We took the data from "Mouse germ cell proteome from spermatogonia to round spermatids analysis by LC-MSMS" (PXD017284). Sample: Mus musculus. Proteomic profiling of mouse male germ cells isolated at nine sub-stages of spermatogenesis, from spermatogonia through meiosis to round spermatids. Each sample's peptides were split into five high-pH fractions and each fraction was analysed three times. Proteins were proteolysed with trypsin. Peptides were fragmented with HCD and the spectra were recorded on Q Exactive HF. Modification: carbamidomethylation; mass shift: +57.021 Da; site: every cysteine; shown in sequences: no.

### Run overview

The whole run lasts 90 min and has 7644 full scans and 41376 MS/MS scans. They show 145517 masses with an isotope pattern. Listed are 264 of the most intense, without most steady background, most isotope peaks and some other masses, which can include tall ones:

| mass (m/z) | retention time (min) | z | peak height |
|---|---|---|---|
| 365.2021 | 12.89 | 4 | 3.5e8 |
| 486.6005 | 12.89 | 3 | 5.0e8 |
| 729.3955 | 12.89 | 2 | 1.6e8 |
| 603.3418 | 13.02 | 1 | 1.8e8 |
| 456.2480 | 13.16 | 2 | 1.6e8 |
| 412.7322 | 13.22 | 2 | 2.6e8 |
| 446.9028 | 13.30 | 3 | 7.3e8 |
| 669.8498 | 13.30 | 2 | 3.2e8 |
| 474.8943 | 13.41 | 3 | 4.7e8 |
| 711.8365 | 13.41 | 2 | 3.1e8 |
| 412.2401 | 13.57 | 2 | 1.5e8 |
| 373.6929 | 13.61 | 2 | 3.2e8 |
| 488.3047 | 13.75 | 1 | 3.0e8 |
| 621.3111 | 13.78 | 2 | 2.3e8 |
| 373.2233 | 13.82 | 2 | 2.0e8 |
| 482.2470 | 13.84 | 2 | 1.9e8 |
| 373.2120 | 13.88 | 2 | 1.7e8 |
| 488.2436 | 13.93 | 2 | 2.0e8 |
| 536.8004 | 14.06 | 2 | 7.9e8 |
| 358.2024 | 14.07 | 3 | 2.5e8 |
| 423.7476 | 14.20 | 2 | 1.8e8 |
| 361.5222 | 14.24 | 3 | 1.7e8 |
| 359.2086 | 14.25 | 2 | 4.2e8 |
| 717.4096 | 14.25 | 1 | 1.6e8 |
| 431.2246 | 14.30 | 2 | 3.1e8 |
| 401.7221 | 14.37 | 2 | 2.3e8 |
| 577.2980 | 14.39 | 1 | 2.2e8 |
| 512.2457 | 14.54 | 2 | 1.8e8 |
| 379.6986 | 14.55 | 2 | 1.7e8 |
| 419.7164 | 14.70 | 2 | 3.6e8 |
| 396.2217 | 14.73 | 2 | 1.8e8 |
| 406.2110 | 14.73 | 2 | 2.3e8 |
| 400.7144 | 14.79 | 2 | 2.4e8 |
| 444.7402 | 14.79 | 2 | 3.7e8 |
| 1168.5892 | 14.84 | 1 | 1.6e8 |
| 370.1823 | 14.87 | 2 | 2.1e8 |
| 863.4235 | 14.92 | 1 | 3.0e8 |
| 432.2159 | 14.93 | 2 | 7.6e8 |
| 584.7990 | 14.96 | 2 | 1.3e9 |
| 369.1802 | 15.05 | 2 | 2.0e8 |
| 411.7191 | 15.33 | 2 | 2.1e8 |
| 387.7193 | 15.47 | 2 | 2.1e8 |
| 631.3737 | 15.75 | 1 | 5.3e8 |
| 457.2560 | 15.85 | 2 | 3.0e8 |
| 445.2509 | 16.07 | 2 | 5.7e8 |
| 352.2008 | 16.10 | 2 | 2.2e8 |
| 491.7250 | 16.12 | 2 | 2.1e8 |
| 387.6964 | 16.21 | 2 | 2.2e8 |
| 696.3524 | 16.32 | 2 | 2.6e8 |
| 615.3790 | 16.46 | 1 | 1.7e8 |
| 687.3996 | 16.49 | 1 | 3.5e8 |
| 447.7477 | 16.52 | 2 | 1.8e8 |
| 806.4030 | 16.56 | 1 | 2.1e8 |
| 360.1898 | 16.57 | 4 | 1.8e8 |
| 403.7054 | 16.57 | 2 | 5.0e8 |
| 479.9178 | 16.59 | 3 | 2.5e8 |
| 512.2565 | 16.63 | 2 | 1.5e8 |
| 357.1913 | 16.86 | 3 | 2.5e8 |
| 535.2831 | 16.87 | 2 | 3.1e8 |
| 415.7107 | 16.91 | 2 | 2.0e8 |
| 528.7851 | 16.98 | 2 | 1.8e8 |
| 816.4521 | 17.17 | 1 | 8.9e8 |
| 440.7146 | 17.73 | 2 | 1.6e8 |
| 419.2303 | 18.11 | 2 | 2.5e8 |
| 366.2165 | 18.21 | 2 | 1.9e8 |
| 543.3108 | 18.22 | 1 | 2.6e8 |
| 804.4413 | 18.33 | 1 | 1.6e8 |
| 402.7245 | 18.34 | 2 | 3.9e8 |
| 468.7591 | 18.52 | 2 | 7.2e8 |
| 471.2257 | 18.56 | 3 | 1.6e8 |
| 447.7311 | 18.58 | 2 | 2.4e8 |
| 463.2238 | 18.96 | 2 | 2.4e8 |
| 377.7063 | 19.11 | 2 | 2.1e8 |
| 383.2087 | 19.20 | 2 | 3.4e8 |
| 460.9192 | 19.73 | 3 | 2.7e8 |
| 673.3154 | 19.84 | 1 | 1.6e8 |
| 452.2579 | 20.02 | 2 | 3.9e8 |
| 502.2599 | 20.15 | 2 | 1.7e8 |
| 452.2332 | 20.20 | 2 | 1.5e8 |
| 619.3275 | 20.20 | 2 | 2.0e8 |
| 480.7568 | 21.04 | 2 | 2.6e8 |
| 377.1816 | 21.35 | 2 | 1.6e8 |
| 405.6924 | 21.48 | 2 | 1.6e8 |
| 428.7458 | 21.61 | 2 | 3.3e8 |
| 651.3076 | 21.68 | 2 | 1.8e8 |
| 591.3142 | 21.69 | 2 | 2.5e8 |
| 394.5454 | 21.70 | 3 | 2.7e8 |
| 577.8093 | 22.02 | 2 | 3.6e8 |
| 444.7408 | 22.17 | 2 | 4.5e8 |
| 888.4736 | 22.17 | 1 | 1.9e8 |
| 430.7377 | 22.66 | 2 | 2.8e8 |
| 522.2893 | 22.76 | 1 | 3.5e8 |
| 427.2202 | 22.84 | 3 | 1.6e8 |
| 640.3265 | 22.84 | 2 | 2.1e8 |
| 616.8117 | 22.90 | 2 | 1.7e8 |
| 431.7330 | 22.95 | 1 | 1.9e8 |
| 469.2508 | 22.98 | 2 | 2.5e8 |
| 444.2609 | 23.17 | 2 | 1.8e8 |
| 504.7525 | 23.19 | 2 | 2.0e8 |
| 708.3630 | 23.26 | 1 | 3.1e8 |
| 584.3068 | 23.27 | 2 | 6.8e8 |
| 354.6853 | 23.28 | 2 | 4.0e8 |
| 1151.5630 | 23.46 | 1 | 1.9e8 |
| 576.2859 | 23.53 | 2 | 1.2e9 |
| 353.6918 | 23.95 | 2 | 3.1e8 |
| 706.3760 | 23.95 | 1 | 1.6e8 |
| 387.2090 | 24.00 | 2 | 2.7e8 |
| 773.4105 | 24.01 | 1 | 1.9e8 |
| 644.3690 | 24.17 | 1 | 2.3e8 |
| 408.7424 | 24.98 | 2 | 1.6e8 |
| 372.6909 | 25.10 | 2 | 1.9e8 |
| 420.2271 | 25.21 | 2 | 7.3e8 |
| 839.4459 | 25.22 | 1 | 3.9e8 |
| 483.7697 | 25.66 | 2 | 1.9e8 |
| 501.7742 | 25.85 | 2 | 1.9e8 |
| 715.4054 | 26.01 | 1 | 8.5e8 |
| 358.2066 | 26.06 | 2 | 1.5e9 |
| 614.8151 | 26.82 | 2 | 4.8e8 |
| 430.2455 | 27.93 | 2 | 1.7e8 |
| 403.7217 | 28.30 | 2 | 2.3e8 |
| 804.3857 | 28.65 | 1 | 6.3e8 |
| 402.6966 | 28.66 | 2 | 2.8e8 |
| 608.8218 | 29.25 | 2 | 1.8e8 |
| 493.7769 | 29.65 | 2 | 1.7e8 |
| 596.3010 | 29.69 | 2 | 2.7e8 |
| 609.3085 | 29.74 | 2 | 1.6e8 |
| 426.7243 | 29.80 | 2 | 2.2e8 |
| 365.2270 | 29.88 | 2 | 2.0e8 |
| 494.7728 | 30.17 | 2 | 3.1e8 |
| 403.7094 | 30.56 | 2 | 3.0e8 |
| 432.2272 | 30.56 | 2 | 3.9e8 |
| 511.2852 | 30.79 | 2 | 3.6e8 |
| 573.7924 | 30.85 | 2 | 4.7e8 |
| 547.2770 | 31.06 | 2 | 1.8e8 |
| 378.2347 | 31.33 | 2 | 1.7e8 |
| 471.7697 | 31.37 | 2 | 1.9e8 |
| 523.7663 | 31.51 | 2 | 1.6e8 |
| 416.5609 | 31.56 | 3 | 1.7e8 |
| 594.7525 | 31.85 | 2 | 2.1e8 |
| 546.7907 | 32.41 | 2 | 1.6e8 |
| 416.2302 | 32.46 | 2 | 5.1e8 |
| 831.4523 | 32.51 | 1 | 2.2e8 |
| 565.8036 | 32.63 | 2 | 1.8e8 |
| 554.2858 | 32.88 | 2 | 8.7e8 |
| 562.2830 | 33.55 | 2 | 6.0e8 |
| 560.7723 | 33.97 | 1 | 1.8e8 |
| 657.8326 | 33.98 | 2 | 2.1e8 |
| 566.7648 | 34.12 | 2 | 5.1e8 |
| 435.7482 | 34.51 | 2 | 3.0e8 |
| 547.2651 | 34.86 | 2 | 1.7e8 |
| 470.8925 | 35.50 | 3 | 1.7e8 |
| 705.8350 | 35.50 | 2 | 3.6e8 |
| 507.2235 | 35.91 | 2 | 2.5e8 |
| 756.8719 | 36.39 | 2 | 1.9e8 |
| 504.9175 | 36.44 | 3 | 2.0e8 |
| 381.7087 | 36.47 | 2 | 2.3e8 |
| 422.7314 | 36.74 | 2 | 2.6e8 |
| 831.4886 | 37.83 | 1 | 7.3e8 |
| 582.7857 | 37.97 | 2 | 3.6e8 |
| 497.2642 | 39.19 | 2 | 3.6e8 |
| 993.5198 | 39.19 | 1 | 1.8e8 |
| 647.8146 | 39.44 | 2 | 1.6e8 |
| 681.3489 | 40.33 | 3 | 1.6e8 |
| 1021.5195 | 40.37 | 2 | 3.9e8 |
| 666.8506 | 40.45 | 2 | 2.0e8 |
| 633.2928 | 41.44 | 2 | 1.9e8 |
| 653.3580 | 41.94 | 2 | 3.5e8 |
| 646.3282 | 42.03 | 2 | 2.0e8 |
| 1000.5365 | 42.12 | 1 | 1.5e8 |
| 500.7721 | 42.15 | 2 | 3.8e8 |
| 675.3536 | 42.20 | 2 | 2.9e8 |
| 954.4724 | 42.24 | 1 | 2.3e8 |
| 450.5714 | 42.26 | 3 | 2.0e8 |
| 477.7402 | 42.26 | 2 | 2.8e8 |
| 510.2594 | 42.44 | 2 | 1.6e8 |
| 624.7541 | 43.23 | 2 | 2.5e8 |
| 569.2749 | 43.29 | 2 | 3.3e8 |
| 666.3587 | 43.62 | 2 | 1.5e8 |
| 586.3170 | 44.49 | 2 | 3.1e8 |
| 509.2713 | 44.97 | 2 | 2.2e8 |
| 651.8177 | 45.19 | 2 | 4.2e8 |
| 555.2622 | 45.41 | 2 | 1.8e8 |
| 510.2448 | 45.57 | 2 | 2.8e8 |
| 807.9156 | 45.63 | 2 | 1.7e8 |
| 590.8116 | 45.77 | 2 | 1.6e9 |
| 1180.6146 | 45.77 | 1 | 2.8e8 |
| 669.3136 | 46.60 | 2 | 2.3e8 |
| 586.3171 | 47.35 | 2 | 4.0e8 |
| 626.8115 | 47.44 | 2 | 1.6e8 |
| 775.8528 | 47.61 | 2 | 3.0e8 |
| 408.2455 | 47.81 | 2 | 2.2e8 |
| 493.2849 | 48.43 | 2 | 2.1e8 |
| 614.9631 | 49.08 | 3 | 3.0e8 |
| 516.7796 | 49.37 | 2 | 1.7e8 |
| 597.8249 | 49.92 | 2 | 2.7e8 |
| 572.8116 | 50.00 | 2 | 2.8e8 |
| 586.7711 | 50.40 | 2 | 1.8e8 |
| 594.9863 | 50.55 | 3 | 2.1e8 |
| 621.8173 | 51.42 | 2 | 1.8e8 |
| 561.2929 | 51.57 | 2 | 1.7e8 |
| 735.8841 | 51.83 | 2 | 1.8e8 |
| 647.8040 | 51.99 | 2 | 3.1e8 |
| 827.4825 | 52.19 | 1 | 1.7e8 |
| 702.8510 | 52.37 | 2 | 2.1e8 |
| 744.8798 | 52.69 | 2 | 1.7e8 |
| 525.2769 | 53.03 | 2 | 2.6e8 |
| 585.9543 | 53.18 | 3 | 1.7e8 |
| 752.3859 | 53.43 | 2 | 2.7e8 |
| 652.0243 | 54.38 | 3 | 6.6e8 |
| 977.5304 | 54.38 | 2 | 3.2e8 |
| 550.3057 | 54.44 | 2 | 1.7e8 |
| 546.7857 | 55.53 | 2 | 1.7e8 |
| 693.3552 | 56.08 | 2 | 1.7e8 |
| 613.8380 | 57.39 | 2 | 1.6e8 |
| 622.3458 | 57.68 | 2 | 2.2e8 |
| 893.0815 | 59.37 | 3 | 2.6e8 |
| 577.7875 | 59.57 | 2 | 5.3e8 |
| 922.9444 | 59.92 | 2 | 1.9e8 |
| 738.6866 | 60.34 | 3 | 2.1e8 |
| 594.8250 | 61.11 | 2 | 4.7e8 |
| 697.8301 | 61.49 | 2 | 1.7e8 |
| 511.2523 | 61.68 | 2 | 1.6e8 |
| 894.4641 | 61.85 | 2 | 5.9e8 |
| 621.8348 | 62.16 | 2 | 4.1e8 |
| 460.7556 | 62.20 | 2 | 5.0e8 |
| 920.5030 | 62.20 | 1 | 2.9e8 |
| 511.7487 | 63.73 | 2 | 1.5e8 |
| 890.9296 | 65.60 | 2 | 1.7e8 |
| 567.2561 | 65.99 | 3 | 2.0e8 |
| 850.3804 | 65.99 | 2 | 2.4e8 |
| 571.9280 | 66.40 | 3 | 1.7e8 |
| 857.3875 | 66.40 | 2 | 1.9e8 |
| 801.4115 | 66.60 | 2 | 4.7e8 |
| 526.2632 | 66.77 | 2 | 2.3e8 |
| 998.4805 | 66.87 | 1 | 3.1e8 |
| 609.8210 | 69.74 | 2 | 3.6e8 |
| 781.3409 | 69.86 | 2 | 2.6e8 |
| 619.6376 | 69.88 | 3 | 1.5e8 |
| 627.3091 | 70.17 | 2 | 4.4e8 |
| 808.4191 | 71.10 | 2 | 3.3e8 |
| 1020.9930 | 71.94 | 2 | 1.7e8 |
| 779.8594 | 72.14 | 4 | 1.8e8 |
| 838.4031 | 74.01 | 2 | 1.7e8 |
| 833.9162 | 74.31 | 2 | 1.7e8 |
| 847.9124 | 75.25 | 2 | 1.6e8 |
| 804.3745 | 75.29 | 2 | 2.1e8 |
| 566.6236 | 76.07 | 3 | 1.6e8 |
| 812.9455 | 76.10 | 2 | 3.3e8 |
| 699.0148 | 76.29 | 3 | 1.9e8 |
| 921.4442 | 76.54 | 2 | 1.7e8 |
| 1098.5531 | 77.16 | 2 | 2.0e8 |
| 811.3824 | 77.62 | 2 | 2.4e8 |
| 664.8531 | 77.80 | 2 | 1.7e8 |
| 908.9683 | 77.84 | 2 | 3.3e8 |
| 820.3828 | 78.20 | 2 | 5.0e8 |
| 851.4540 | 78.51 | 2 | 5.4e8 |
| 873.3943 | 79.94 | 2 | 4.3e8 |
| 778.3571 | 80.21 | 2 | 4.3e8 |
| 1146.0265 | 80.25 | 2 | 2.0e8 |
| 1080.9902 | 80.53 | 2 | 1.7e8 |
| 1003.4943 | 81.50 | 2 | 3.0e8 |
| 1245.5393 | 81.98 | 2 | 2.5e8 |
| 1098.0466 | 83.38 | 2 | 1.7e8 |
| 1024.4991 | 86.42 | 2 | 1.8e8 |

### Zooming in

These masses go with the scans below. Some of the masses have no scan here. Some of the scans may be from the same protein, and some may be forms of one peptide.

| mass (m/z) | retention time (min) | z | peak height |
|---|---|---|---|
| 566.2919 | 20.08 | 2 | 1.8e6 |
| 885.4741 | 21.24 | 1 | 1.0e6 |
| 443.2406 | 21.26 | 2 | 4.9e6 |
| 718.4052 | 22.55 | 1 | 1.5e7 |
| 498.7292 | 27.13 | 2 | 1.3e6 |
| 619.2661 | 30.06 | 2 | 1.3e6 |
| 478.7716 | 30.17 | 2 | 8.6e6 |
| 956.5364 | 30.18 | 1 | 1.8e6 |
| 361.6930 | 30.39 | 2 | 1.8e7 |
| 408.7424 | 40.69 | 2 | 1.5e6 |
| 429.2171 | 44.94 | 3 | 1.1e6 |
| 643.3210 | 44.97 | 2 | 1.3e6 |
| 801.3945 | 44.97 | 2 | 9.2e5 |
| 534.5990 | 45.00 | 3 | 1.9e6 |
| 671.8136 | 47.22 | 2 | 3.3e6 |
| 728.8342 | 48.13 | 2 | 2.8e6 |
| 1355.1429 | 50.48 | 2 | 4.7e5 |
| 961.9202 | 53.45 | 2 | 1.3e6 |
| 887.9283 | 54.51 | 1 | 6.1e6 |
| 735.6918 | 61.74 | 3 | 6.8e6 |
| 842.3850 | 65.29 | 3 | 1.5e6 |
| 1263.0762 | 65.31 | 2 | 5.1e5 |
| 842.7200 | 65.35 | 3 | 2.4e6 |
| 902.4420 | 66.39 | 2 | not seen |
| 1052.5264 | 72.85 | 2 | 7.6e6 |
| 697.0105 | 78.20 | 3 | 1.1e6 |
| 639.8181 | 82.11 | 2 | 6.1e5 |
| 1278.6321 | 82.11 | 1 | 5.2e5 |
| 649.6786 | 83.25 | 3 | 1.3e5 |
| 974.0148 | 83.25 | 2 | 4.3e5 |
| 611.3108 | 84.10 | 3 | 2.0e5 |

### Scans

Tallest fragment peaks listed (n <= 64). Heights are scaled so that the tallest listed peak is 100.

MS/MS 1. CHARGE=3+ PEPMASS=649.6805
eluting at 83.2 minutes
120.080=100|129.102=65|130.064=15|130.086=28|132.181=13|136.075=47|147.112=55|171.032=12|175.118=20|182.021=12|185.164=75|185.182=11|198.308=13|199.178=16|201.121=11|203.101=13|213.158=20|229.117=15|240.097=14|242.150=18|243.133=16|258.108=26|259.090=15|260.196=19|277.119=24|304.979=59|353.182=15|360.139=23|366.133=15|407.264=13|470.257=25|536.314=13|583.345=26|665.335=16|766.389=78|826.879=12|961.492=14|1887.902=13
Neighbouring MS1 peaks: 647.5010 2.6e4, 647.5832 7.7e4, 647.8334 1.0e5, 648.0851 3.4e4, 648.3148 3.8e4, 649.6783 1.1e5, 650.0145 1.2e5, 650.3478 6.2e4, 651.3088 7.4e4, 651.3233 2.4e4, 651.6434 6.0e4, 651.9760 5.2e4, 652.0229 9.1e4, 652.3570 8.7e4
Sequence: IVEQLLEENITEEFLK
How sure: 0.99
Competing matches: none
Protein: Putative RNA polymerase II subunit B1 CTD phosphatase Rpap2 (Rpap2, Q8VC34)
Fragment ions:
ion	m/z
y1 +K	147.112
y2 +L	260.196
y3 +F	407.264
y4 +E	536.314
y6 +TE	766.389
b2 +IV	213.158
b4 +EQ	470.257
b5 +L	583.345
y1-H2O	129.102
y1-NH3	130.086
a2	185.164
internal-VE-CO	201.121
internal-VE	229.117
internal-EQ-H2O	240.097
internal-QL	242.150
internal-LE	243.133
internal-EQ	258.108
internal-EE	259.090
internal-EF	277.119
internal-TEE	360.139
imm F	120.080

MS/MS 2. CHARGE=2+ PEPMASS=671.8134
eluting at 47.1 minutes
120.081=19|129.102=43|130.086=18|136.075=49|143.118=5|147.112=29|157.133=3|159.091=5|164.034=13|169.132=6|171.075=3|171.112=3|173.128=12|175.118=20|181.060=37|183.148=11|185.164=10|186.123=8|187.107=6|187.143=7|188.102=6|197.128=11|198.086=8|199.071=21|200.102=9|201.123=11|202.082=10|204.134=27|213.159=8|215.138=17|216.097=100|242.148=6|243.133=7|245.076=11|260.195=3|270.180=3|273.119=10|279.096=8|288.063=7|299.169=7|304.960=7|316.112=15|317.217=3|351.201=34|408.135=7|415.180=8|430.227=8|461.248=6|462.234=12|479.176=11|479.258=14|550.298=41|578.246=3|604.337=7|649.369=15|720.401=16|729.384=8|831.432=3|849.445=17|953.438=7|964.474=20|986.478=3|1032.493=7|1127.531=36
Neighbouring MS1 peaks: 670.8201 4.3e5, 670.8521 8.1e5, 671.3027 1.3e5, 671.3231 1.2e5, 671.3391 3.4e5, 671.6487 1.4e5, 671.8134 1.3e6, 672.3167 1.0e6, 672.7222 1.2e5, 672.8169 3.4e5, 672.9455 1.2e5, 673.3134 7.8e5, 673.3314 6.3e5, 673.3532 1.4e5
Sequence: SQYDEAVAQFGK
How sure: 0.99
Competing matches: none
Protein: Nuclear autoantigenic sperm protein (Nasp, Q99MD9)
Fragment ions:
ion	m/z
y1 +K	147.112
y2 +G	204.134
y3 +F	351.201
y4 +Q	479.258
y5 +A	550.298
y6 +V	649.369
y7 +A	720.401
y8 +E	849.445
y9 +D	964.474
y10 +Y	1127.531
b2 +SQ	216.097
y1-H2O	129.102
y1-NH3	130.086
y2-H2O	186.123
y2-NH3	187.107
y4-H2O	461.248
y4-NH3	462.234
y8-H2O	831.432
b2-H2O	198.086
b2-NH3	199.071
a2	188.102
internal-AV-CO	143.118
internal-AV	171.112
internal-AQ	200.102
internal-AVA	242.148
internal-DE	245.076
internal-YD	279.096
internal-VAQ	299.169
internal-DEA	316.112
internal-DEAV	415.180
internal-YDEA	479.176
imm F	120.081
imm Y	136.075

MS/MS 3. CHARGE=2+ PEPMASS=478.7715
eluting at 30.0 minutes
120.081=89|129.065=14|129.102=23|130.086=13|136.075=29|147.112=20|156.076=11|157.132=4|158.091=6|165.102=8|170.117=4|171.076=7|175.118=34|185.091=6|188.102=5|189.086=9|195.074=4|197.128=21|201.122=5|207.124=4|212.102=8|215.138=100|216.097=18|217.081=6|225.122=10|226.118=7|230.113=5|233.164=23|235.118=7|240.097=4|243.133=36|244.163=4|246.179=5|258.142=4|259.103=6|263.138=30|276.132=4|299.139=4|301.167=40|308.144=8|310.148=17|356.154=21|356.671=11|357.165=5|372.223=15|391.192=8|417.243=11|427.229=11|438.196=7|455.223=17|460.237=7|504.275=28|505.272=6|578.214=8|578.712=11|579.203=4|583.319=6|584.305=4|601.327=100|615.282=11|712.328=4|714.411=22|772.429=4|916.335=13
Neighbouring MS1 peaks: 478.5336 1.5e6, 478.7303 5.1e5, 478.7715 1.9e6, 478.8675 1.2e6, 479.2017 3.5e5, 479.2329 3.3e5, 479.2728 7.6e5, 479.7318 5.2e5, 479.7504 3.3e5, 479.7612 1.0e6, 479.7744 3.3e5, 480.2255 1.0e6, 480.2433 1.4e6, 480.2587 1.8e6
Sequence: EILPSGNVK
How sure: 0.99
Competing matches: none
Protein: Tudor domain-containing protein 1 (Tdrd1, Q99MV1)
Fragment ions:
ion	m/z
y1 +K	147.112
y2 +V	246.179
y4 +GN	417.243
y5 +S	504.275
y6 +P	601.327
y6++	301.167
y7 +L	714.411
b2 +EI	243.133
y1-H2O	129.102
y1-NH3	130.086
y6-H2O	583.319
y6-NH3	584.305
b2-H2O	225.122
a2	215.138
internal-SGN	259.103
internal-PSGN	356.154
internal-PSGNV	455.223

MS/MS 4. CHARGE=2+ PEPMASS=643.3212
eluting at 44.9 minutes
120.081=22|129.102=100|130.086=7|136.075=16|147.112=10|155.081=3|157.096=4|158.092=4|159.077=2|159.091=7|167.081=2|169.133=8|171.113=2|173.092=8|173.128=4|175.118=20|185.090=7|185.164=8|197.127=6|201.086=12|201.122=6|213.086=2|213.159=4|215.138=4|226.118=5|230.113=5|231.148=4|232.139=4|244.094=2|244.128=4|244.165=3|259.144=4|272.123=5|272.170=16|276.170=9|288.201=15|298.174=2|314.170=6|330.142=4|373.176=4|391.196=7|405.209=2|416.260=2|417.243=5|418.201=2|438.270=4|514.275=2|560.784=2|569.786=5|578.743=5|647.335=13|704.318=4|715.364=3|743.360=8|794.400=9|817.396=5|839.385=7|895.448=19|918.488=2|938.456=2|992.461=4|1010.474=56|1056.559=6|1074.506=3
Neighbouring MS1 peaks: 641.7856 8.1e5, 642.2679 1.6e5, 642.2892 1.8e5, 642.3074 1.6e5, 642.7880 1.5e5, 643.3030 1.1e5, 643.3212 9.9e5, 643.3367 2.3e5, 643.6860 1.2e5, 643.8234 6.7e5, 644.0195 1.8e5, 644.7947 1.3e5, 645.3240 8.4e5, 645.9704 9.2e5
Sequence: FKDTFTEELR
How sure: 0.99
Competing matches: none
Protein: Ncbp2 antisense 2 (head to head) (Ncbp2as2, A0A0J9YTR2)
Fragment ions:
ion	m/z
y1 +R	175.118
y2 +L	288.201
y3 +E	417.243
y5 +TE	647.335
y6 +F	794.400
y7 +T	895.448
y8 +D	1010.474
y9++ +K	569.786
b2 +FK	276.170
b3 +D	391.196
y1-NH3	158.092
y8-H2O	992.461
y9-H2O++	560.784
b2-NH3	259.144
imm F	120.081

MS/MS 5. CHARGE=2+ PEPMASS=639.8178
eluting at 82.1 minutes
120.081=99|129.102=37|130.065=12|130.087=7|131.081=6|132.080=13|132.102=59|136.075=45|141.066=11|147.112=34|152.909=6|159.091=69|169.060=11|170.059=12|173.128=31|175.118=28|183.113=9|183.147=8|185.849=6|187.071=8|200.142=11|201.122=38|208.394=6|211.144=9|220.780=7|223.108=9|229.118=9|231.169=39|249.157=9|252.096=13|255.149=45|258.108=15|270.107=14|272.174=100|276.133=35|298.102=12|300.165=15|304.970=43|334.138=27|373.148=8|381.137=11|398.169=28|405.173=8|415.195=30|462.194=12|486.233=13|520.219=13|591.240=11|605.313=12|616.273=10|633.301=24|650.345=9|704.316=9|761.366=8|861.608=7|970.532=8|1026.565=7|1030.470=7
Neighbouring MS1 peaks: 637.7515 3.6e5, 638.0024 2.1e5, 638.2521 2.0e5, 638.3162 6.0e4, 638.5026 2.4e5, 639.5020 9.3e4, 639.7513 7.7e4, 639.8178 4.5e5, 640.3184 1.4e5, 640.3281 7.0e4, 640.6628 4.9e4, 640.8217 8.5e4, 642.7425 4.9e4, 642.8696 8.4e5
Sequence: WIDAFQEGTVL
How sure: 0.99
Competing matches: none
Protein: FYVE, RhoGEF and PH domain-containing protein 6 (Fgd6, Q69ZL1)
Fragment ions:
ion	m/z
y1 +L	132.102
y2 +V	231.169
b2 +WI	300.165
b3 +D	415.195
b4 +A	486.233
b5 +F	633.301
b6 +Q	761.366
b9-H2O	1030.470
a2	272.174
internal-DAF	334.138
internal-FQE	405.173
internal-DAFQ	462.194
imm F	120.081
imm W	159.091

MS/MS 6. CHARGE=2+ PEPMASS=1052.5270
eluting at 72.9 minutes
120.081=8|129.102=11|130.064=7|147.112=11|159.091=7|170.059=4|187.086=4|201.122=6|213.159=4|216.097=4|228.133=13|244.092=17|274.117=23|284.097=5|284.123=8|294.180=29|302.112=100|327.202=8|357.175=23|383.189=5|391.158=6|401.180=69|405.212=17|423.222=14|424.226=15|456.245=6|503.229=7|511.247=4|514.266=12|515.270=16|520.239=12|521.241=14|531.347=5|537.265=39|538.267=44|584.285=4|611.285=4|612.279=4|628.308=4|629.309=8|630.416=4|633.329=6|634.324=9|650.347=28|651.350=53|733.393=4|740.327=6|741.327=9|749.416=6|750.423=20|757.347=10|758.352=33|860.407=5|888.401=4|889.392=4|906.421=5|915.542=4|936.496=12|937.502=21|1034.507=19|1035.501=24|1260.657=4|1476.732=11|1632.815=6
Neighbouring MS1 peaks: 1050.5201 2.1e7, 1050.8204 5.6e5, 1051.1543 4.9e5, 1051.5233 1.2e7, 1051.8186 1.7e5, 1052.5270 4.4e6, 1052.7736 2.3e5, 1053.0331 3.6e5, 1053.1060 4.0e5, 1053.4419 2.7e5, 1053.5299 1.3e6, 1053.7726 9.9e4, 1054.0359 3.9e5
Sequence: EVATAGVTDSEEGIDVGTLLK
How sure: 0.90
Competing matches: none
Protein: Pleckstrin homology domain-containing family A member 8 (Plekha8, Q80W71)
Fragment ions:
ion	m/z
y1 +K	147.112
y5	531.347
y6 +V	630.416
y9 +GID	915.542
y12 +SEE	1260.657
y14 +TD	1476.732
y16 +GV	1632.815
y1-H2O	129.102
b4-H2O	383.189
b6-H2O	511.247
a2	201.122

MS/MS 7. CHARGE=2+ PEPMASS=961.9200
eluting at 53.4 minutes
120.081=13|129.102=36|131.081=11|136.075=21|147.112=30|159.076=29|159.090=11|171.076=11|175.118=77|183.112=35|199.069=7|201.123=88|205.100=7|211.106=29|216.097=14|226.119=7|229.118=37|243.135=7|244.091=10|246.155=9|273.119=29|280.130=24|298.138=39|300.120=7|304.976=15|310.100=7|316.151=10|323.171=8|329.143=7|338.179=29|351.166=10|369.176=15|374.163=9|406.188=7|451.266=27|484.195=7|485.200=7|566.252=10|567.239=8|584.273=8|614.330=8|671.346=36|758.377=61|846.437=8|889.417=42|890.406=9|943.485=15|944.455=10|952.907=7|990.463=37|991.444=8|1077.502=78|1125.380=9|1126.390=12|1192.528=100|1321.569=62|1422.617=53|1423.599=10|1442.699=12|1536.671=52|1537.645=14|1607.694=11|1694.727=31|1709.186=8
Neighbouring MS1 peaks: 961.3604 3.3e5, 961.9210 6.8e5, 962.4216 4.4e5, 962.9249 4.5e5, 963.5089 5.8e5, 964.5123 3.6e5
Sequence: EVSANTEDSTMSGYLYR
How sure: 0.99
Competing matches: none
Protein: FYVE, RhoGEF and PH domain-containing protein 6 (Fgd6, Q69ZL1)
Fragment ions:
ion	m/z
y1 +R	175.118
y2 +Y	338.179
y3 +L	451.266
y4 +Y	614.330
y5 +G	671.346
y6 +S	758.377
y7 +M	889.417
y8 +T	990.463
y9 +S	1077.502
y10 +D	1192.528
y11 +E	1321.569
y12 +T	1422.617
y13 +N	1536.671
y14 +A	1607.694
y15 +S	1694.727
b2 +EV	229.118
b3 +S	316.151
b2-H2O	211.106
b3-H2O	298.138
b4-H2O	369.176
b5-NH3	484.195
b6-H2O	584.273
a2	201.123
p-H2O++	952.907
internal-SA-CO	131.081
internal-SA	159.076
internal-NT	216.097
internal-SAN	273.119
imm Y	136.075

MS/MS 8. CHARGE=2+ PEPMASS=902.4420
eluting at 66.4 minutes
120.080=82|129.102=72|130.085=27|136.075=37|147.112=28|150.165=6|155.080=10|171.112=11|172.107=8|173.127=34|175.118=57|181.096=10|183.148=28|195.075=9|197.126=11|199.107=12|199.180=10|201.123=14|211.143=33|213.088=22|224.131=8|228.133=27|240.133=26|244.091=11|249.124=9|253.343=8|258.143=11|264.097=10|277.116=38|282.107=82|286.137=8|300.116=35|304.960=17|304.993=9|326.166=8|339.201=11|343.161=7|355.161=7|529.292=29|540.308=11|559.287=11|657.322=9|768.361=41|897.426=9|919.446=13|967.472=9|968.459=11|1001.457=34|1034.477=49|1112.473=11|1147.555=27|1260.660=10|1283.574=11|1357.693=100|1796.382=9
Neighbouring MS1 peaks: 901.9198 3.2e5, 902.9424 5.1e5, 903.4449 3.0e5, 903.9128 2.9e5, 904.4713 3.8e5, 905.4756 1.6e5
Sequence: DPSFPLIDSSSQNQIR
How sure: 0.99
Competing matches: none
Protein: Putative RNA polymerase II subunit B1 CTD phosphatase Rpap2 (Rpap2, Q8VC34)
Fragment ions:
ion	m/z
y1 +R	175.118
y8	919.446
y9 +D	1034.477
y10 +I	1147.555
y11 +L	1260.660
y12 +P	1357.693
b2 +DP	213.088
b3 +S	300.116
b6 +FPL	657.322
b2-H2O	195.075
b3-H2O	282.107
imm F	120.080

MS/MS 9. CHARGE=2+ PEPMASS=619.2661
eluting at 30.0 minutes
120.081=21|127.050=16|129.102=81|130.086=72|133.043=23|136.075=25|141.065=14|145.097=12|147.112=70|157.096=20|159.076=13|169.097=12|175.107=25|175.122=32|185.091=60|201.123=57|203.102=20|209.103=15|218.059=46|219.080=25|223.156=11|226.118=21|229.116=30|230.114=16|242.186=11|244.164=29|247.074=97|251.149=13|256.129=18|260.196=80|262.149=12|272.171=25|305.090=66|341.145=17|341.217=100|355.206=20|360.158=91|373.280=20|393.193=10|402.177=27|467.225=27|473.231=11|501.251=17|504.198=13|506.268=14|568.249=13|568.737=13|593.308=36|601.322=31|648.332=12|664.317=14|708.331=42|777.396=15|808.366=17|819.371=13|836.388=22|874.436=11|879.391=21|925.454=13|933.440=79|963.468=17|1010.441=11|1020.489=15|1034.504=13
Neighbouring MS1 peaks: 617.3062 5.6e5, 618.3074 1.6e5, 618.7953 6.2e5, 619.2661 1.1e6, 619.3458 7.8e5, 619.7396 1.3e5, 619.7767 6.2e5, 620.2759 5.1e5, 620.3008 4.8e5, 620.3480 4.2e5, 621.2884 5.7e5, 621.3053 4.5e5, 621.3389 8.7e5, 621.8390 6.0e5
Sequence: CGSPQDSLMSR
How sure: 0.99
Competing matches: none
Protein: Tudor domain-containing protein 1 (Tdrd1, Q99MV1)
Fragment ions:
ion	m/z
y1 +R	175.122
y2 +S	262.149
y3 +M	393.193
y4 +L	506.268
y5 +S	593.308
y6 +D	708.331
y7 +Q	836.388
y8 +P	933.440
y8++	467.225
y9 +S	1020.489
b2 +CG	218.059
b3 +S	305.090
y7-NH3	819.371
a1	133.043
internal-PQD	341.145

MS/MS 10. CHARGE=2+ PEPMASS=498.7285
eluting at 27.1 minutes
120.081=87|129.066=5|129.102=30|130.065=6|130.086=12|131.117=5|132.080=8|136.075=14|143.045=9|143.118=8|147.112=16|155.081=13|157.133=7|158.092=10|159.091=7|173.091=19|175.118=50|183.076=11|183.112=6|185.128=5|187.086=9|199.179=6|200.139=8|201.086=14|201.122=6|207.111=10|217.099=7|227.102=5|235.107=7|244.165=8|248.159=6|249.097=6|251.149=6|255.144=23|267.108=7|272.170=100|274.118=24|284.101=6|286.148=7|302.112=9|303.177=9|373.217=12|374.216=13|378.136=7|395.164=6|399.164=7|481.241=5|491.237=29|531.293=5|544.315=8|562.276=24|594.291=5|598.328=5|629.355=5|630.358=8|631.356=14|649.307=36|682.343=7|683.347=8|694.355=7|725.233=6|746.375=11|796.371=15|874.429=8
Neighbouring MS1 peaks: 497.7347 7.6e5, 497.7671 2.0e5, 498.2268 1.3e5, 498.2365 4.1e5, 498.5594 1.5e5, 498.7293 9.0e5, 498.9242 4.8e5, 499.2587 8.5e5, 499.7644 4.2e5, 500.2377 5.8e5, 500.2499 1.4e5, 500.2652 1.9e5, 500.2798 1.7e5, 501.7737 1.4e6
Sequence: EAFSAGMQR
How sure: 0.99
Competing matches: none
Protein: Pleckstrin homology domain-containing family A member 8 (Plekha8, Q80W71)
Fragment ions:
ion	m/z
y1 +R	175.118
y2 +Q	303.177
y4 +GM	491.237
y5 +A	562.276
y6 +S	649.307
y7 +F	796.371
b2 +EA	201.086
y1-NH3	158.092
y2-NH3	286.148
b2-H2O	183.076
a2	173.091
imm F	120.081

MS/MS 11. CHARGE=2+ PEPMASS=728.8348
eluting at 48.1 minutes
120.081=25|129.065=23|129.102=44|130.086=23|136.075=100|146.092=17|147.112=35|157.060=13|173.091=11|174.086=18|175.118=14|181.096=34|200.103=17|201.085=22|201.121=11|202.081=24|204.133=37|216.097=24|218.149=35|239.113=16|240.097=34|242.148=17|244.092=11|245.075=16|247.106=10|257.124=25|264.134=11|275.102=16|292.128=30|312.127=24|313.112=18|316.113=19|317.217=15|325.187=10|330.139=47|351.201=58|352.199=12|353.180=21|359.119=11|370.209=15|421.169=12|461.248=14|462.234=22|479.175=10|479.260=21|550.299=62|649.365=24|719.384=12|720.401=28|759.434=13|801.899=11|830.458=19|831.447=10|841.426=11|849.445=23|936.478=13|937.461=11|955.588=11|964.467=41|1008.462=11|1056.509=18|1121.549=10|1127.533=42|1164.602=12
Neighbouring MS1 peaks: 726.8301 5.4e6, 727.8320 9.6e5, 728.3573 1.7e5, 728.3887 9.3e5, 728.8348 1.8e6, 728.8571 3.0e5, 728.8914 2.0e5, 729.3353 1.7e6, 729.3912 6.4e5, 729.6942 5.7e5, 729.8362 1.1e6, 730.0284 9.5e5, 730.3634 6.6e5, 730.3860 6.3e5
Relative to scan 2, the neutral mass is about 114.04 Da heavier. Shared peaks include that scan's y3, y4, y5, y6, y7, y8, y9 and y10. Shifted by that mass: scan 2's b2 to 330.139 (b3 here).
Sequence: NSQYDEAVAQFGK
How sure: 0.99
Competing matches: none
Protein: Nuclear autoantigenic sperm protein (Nasp, Q99MD9)
Fragment ions:
ion	m/z
y1 +K	147.112
y2 +G	204.133
y3 +F	351.201
y4 +Q	479.260
y5 +A	550.299
y6 +V	649.365
y6++	325.187
y7 +A	720.401
y8 +E	849.445
y9 +D	964.467
y10 +Y	1127.533
b2 +NS	202.081
b3 +Q	330.139
y1-H2O	129.102
y1-NH3	130.086
y4-H2O	461.248
y4-NH3	462.234
b3-H2O	312.127
b3-NH3	313.112
a2	174.086
internal-EA-CO	173.091
internal-AQ	200.103
internal-EA	201.085
internal-SQ	216.097
internal-AVA	242.148
internal-DE	245.075
internal-QY-CO	264.134
internal-QY	292.128
internal-DEA	316.113
internal-AVAQ	370.209
internal-YDEA	479.175
imm F	120.081
imm Y	136.075

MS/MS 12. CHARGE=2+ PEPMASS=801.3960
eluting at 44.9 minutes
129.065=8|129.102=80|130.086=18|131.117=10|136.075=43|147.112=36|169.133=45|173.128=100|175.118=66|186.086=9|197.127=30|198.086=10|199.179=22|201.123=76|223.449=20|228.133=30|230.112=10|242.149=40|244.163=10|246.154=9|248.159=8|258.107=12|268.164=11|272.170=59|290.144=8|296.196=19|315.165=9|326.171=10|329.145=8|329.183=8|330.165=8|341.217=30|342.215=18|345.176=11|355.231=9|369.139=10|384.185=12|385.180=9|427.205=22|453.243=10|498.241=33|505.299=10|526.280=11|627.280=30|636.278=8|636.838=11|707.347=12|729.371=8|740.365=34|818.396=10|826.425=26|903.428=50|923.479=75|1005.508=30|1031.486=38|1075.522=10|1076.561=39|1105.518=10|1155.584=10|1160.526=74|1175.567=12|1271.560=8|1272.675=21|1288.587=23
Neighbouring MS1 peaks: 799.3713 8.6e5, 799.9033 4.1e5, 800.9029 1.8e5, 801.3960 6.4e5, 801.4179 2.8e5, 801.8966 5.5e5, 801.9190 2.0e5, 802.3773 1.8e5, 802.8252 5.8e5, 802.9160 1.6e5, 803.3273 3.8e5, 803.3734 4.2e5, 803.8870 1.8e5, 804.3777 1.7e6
Sequence: LSLQEQYLEAHDR
How sure: 0.99
Competing matches: none
Protein: Nuclear autoantigenic sperm protein (Nasp, Q99MD9)
Fragment ions:
ion	m/z
y1 +R	175.118
y2 +D	290.144
y3 +H	427.205
y4 +A	498.241
y5 +E	627.280
y6 +L	740.365
y7 +Y	903.428
y8 +Q	1031.486
y9 +E	1160.526
y10 +Q	1288.587
b2 +LS	201.123
y10-NH3	1271.560
y10-NH3++	636.278
b3-H2O	296.196
a2	173.128
internal-QE-CO	230.112
internal-LQ	242.149
internal-QE	258.107
imm Y	136.075

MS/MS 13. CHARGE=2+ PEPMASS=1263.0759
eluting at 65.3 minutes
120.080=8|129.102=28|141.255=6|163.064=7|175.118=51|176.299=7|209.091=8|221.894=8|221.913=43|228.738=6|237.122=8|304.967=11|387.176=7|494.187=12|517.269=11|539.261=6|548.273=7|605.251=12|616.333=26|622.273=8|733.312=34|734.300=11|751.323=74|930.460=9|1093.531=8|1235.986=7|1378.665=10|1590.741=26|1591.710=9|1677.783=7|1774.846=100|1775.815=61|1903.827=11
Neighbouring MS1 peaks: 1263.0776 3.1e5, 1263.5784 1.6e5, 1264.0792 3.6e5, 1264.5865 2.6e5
Sequence: YTDNKEPSPDDGIYWQVNLDR
How sure: 0.99
Competing matches: none
Protein: DNA-directed RNA polymerase III subunit RPC3 (Polr3c, Q9D483)
Fragment ions:
ion	m/z
y1 +R	175.118
y4 +NLD	517.269
y5 +V	616.333
y7 +WQ	930.460
y8 +Y	1093.531
y11 +DGI	1378.665
y13 +PD	1590.741
y14 +S	1677.783
y15 +P	1774.846
b4	494.187
b5 +K	622.273
b6 +E	751.323
b5-NH3	605.251
b6-H2O	733.312
b6-NH3	734.300
a2	237.122

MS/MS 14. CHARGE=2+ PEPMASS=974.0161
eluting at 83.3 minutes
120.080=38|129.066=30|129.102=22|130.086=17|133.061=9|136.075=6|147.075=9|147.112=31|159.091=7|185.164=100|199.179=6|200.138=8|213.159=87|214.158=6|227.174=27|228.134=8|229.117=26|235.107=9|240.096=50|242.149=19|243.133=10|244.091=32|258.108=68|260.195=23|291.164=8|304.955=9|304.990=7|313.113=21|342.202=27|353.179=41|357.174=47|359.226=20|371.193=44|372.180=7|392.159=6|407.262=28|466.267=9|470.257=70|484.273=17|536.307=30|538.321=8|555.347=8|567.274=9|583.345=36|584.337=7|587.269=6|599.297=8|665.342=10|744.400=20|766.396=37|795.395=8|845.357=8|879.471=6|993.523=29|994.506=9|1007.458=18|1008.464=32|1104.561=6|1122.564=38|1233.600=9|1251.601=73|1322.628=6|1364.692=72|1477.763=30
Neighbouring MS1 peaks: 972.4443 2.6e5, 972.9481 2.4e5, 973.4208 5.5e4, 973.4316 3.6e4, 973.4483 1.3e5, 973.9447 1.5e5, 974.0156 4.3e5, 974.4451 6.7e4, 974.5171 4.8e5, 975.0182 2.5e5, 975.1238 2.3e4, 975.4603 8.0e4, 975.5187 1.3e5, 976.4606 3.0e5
Same neutral mass as scan 1, at another charge and at about the same time. Recurring here: that scan's b2, b4, b5, y1, y2, y3, y4 and y6.
Sequence: IVEQLLEENITEEFLK
How sure: 0.99
Competing matches: none
Protein: Putative RNA polymerase II subunit B1 CTD phosphatase Rpap2 (Rpap2, Q8VC34)
Fragment ions:
ion	m/z
y1 +K	147.112
y2 +L	260.195
y3 +F	407.262
y4 +E	536.307
y5 +E	665.342
y6 +T	766.396
y7 +I	879.471
y8 +N	993.523
y9 +E	1122.564
y10 +E	1251.601
y11 +L	1364.692
y12 +L	1477.763
b2 +IV	213.159
b3 +E	342.202
b4 +Q	470.257
b5 +L	583.345
y1-H2O	129.102
y1-NH3	130.086
y9-H2O	1104.561
y10-H2O	1233.600
a2	185.164
a5	555.347
internal-LL-CO	199.179
internal-NI-CO	200.138
internal-LL	227.174
internal-NI	228.134
internal-VE	229.117
internal-EQ-H2O	240.096
internal-QL	242.149
internal-LE	243.133
internal-EN	244.091
internal-EQ	258.108
internal-EQL-H2O	353.179
internal-VEQ	357.174
internal-EQL	371.193
internal-EQLL	484.273
imm F	120.080

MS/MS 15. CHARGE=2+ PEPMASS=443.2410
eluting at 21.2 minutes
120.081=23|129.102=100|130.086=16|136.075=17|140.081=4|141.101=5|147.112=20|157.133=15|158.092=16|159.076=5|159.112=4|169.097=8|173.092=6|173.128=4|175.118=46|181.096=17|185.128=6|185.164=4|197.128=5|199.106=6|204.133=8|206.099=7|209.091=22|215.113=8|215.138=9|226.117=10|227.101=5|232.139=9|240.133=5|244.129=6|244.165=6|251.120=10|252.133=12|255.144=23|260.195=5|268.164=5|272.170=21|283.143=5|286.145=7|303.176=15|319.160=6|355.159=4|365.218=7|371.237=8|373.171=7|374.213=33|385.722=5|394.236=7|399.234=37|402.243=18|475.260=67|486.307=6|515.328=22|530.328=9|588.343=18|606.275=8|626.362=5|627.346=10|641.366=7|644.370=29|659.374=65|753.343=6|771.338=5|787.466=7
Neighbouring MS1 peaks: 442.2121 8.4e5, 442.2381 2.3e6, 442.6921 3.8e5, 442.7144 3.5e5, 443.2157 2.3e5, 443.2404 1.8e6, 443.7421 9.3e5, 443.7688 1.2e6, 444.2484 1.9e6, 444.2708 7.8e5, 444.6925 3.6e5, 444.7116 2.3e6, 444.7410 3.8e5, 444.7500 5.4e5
Sequence: EPALTAAGR
How sure: 0.99
Competing matches: none
Protein: Interferon regulatory factor 2-binding protein 2 (Irf2bp2, E9Q1P8)
Fragment ions:
ion	m/z
y1 +R	175.118
y2 +G	232.139
y3 +A	303.176
y4 +A	374.213
y5 +T	475.260
y6 +L	588.343
y7 +A	659.374
b2 +EP	227.101
y1-NH3	158.092
y2-NH3	215.113
y7-H2O	641.366
b2-H2O	209.091
a2	199.106
internal-TAA-H2O	226.117
internal-TAA	244.129

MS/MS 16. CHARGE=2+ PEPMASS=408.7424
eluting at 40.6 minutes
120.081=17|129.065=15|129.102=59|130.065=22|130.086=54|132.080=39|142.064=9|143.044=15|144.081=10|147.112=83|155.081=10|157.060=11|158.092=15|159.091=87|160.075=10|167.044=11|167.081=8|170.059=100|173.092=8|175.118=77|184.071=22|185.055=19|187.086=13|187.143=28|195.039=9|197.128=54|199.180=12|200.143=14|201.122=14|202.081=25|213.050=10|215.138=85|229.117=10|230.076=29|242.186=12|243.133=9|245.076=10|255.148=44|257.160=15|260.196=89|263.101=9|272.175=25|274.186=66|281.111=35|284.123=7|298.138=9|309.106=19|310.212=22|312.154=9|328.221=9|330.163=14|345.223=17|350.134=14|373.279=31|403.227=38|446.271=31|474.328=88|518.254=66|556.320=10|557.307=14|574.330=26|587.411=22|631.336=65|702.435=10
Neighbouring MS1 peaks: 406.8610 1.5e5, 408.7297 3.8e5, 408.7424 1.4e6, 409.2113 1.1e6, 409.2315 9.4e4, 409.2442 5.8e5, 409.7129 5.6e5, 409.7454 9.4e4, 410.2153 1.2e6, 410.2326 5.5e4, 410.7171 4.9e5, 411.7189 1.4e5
Sequence: NDITLLK
How sure: 0.50
Competing matches: NDLTLLK (0.50)
Leucine and isoleucine cannot be told apart here.
Protein: Chymotrypsinogen B (Ctrb1, Q9CR35)
Fragment ions, taking the likeliest candidate:
ion	m/z
y1 +K	147.112
y2 +L	260.196
y3 +L	373.279
y4 +T	474.328
y5 +I	587.411
y6 +D	702.435
b2 +ND	230.076
y1-H2O	129.102
y1-NH3	130.086
y2-H2O	242.186
b2-NH3	213.050
a2	202.081
internal-ITL-H2O	310.212
internal-DIT-H2O	312.154
internal-ITL	328.221
internal-DIT	330.163

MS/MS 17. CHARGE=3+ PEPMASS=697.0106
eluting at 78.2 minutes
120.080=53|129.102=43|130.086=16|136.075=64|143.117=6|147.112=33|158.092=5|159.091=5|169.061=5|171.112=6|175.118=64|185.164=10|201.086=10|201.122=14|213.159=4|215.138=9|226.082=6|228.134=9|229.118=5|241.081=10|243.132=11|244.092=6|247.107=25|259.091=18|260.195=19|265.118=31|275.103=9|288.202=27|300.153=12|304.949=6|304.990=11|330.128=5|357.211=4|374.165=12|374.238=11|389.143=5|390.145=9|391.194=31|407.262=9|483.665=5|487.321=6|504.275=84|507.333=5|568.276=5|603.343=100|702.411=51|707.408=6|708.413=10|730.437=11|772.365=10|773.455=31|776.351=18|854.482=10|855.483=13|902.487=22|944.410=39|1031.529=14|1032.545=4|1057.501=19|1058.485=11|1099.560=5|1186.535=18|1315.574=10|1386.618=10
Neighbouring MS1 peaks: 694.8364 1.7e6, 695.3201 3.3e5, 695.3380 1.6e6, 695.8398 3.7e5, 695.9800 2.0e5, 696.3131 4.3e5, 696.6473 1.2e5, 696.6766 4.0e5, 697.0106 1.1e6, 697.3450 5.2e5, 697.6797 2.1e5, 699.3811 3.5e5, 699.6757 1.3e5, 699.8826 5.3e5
Sequence: no confident match

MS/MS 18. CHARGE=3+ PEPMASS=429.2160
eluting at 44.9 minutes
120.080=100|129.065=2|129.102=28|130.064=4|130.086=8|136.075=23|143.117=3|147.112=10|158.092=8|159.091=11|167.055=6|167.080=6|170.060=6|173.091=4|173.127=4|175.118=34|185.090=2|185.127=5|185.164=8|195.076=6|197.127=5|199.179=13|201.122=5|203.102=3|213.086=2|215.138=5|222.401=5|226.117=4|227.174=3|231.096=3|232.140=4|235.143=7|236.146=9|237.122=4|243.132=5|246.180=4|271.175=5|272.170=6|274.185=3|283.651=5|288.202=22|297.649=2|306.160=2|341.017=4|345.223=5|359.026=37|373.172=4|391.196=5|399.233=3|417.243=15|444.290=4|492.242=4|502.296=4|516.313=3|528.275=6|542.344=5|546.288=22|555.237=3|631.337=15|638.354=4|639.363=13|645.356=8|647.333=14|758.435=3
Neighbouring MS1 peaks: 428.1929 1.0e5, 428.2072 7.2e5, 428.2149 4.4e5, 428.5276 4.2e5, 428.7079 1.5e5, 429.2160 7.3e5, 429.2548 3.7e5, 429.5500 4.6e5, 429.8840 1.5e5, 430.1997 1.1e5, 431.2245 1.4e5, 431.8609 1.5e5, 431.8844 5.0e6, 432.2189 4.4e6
Same neutral mass as scan 4, in a different charge state and at about the same time. Shared peaks include scan 4's b3, y1, y2, y3 and y5.
Sequence: FKDTFTEELR
How sure: 0.99
Competing matches: none
Protein: Ncbp2 antisense 2 (head to head) (Ncbp2as2, A0A0J9YTR2)
Fragment ions:
ion	m/z
y1 +R	175.118
y2 +L	288.202
y3 +E	417.243
y4 +E	546.288
y5 +T	647.333
b3 +FKD	391.196
b4 +T	492.242
y1-NH3	158.092
y2-NH3	271.175
y3-H2O	399.233
y4-H2O	528.275
internal-TE-CO	203.102
internal-TE-H2O	213.086
internal-EL-CO	215.138
internal-TE	231.096
internal-EL	243.132
imm F	120.080

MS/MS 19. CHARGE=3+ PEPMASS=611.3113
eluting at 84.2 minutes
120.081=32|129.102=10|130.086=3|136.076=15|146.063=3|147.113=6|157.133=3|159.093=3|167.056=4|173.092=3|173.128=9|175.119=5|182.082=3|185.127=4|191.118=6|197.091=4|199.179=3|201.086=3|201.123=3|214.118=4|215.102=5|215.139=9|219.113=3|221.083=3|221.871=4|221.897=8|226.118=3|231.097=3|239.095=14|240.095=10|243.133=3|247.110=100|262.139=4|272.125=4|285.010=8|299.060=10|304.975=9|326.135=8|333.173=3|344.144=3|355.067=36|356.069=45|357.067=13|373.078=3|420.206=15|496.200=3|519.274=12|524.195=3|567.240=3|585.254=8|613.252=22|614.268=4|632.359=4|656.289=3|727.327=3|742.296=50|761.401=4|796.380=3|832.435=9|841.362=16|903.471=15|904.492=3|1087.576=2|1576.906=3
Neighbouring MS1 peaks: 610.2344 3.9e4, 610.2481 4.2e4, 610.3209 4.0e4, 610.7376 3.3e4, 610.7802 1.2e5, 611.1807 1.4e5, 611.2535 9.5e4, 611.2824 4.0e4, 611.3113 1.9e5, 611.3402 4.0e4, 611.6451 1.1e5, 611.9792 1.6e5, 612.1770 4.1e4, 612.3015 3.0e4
Sequence: (ac)-ATESTAAAAIAAELVSADK
How sure: 0.99
Competing matches: none
Protein: Nuclear autoantigenic sperm protein (Nasp, Q99MD9)
Fragment ions:
ion	m/z
y1 +K	147.113
y2 +D	262.139
y3 +A	333.173
y4 +S	420.206
y5 +V	519.274
y6 +L	632.359
y7 +E	761.401
y8 +A	832.435
y9 +A	903.471
b2 +(ac)-AT	215.102
b3 +E	344.144
y1-H2O	129.102
y1-NH3	130.086
b2-H2O	197.091
b3-H2O	326.135
b6-H2O	585.254
b7-H2O	656.289
b8-H2O	727.327

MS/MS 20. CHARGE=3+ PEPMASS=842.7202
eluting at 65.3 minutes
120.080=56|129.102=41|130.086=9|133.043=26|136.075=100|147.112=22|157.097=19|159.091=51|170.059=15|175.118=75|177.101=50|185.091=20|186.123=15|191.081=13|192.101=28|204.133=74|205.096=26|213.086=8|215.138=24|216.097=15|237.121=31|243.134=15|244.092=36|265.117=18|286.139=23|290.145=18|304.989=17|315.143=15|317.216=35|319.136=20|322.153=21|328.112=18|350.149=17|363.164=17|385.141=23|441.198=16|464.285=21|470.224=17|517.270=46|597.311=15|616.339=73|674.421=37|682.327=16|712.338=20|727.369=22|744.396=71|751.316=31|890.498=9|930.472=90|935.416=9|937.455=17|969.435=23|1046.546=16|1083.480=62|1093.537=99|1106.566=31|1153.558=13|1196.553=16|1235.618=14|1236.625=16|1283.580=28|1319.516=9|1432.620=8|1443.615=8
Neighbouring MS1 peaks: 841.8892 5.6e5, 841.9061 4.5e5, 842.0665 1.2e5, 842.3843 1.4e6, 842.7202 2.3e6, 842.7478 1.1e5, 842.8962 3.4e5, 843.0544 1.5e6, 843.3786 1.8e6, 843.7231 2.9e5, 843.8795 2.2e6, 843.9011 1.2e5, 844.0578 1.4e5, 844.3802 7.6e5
Sequence: YTDNKEPSPDDGIYWQVNLDR with an M+1 precursor
How sure: 0.99
Competing matches: none
Protein: DNA-directed RNA polymerase III subunit RPC3 (Polr3c, Q9D483)
Fragment ions:
ion	m/z
y1 +R	175.118
y2 +D	290.145
y4 +NL	517.270
y5 +V	616.339
y6 +Q	744.396
y7 +W	930.472
y8 +Y	1093.537
b2 +YT	265.117
b6	751.316
b13	1432.620
y6-NH3	727.369
a2	237.121
internal-PS-CO	157.097
internal-PS	185.091
internal-PD	213.086
internal-DGI	286.139
internal-WQ	315.143
internal-YW-CO	322.153
internal-PDD	328.112
internal-YW	350.149
imm Y	136.075
imm W	159.091

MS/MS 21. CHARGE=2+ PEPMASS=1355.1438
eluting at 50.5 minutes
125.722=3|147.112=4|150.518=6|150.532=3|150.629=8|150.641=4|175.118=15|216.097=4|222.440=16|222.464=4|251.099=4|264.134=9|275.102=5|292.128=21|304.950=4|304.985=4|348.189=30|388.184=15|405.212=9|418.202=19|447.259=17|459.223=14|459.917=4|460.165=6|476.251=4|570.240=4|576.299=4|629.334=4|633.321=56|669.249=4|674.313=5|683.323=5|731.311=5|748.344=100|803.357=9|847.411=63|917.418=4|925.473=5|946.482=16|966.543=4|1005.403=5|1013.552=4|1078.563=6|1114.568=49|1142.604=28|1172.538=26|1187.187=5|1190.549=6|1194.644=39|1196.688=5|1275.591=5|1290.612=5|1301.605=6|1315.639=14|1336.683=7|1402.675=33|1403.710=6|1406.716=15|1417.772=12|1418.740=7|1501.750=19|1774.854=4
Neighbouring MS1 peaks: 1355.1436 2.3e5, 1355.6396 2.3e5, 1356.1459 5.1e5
Sequence: QYLASQEDSSVVSSNPAVVN(deam)GEVGGSK
How sure: 0.99
Competing matches: none
Protein: Tudor domain-containing protein 1 (Tdrd1, Q99MV1)
Fragment ions:
ion	m/z
y1 +K	147.112
y4 +GGS	348.189
y5 +V	447.259
y6 +E	576.299
y7 +G	633.321
y8 +N(deam)	748.344
y9 +V	847.411
y10 +V	946.482
y12 +PA	1114.568
y14 +SN	1315.639
y15 +S	1402.675
y16 +V	1501.750
y19 +SSV	1774.854
b2 +QY	292.128
b3 +L	405.212
b4 +A	476.251
y8-NH3	731.311
b2-NH3	275.102
b3-NH3	388.184
b4-NH3	459.223
b6-NH3	674.313
b7-NH3	803.357
b9-NH3	1005.403
b11-H2O	1190.549
a2	264.134
internal-SQ	216.097
internal-SQED	460.165

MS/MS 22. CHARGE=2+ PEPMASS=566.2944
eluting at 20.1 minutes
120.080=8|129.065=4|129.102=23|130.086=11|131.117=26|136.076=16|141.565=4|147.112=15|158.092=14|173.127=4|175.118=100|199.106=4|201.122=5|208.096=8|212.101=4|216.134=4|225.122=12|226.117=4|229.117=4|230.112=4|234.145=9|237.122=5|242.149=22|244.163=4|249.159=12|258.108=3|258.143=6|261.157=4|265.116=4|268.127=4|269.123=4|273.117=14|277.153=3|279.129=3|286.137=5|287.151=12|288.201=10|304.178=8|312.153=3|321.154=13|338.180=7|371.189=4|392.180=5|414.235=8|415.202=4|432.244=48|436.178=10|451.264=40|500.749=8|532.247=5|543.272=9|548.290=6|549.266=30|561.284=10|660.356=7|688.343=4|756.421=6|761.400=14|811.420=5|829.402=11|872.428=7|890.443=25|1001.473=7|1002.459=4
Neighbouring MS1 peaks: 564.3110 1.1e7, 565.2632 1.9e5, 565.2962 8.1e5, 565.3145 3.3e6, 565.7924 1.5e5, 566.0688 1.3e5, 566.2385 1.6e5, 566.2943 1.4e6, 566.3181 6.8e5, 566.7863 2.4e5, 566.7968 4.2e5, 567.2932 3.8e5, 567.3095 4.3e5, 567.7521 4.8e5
Sequence: LQETVEPTSK
How sure: 0.99
Competing matches: none
Protein: Nuclear autoantigenic sperm protein (Nasp, Q99MD9)
Fragment ions:
ion	m/z
y1 +K	147.112
y2 +S	234.145
y4 +PT	432.244
y5 +E	561.284
y6 +V	660.356
y7 +T	761.400
y8 +E	890.443
b2 +LQ	242.149
b3 +E	371.189
y1-H2O	129.102
y1-NH3	130.086
y2-H2O	216.134
y4-H2O	414.235
y5-H2O	543.272
y8-H2O	872.428
y9-NH3	1001.473
y9-H2O++	500.749
b2-NH3	225.122
internal-PTS-H2O	268.127
internal-PTS	286.137

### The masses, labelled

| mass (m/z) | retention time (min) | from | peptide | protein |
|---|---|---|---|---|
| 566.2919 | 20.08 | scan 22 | LQETVEPTSK | Nasp |
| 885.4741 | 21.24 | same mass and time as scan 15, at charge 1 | EPALTAAGR | Irf2bp2 |
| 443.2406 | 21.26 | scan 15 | EPALTAAGR | Irf2bp2 |
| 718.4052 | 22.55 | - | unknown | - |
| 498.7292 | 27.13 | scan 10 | EAFSAGMQR | Plekha8 |
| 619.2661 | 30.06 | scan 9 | CGSPQDSLMSR | Tdrd1 |
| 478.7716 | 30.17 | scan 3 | EILPSGNVK | Tdrd1 |
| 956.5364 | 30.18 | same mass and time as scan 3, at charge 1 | EILPSGNVK | Tdrd1 |
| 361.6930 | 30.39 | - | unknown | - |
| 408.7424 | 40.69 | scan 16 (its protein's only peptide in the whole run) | NDITLLK (I or L uncertain) | Ctrb1 (rests on one peptide) |
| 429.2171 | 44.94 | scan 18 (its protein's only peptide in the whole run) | FKDTFTEELR | Ncbp2as2 (rests on one peptide) |
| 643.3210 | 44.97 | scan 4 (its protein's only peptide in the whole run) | FKDTFTEELR | Ncbp2as2 (rests on one peptide) |
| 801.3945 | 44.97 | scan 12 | LSLQEQYLEAHDR | Nasp |
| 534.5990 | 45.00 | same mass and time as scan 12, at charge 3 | LSLQEQYLEAHDR | Nasp |
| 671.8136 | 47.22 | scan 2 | SQYDEAVAQFGK | Nasp |
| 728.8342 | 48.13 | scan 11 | NSQYDEAVAQFGK | Nasp |
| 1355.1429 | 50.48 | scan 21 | QYLASQEDSSVVSSNPAVVN(deam)GEVGGSK | Tdrd1 |
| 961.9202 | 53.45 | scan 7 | EVSANTEDSTMSGYLYR | Fgd6 |
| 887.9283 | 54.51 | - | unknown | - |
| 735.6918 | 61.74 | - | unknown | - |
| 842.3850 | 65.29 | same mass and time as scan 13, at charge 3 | YTDNKEPSPDDGIYWQVNLDR | Polr3c |
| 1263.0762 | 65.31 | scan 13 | YTDNKEPSPDDGIYWQVNLDR | Polr3c |
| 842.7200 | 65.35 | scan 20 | YTDNKEPSPDDGIYWQVNLDR with an M+1 precursor | Polr3c |
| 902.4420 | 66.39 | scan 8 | DPSFPLIDSSSQNQIR | Rpap2 |
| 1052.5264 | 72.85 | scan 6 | EVATAGVTDSEEGIDVGTLLK | Plekha8 |
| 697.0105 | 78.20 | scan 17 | unknown | - |
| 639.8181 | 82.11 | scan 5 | WIDAFQEGTVL | Fgd6 |
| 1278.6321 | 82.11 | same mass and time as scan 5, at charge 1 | WIDAFQEGTVL | Fgd6 |
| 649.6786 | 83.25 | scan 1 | IVEQLLEENITEEFLK | Rpap2 |
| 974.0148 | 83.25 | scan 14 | IVEQLLEENITEEFLK | Rpap2 |
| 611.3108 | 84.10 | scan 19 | (ac)-ATESTAAAAIAAELVSADK | Nasp |

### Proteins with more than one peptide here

- Scans 1, 8 and 14: 2 peptides of Putative RNA polymerase II subunit B1 CTD phosphatase Rpap2 (Rpap2, Q8VC34). These scans cover residues 61-76 and 492-507 of its 614 residues.
- Scans 2, 11, 12, 19 and 22: 5 peptides of Nuclear autoantigenic sperm protein (Nasp, Q99MD9). These scans cover residues 2-20, 194-203, 555-567 and 583-595 of its 773 residues.
- Scans 3, 9 and 21: 3 peptides of Tudor domain-containing protein 1 (Tdrd1, Q99MV1). These scans cover residues 67-93, 780-788 and 891-901 of its 1172 residues.
- Scans 5 and 7: 2 peptides of FYVE, RhoGEF and PH domain-containing protein 6 (Fgd6, Q69ZL1). These scans cover residues 1295-1311 and 1389-1399 of its 1399 residues.
- Scans 6 and 10: 2 peptides of Pleckstrin homology domain-containing family A member 8 (Plekha8, Q80W71). These scans cover residues 136-156 and 480-488 of its 519 residues.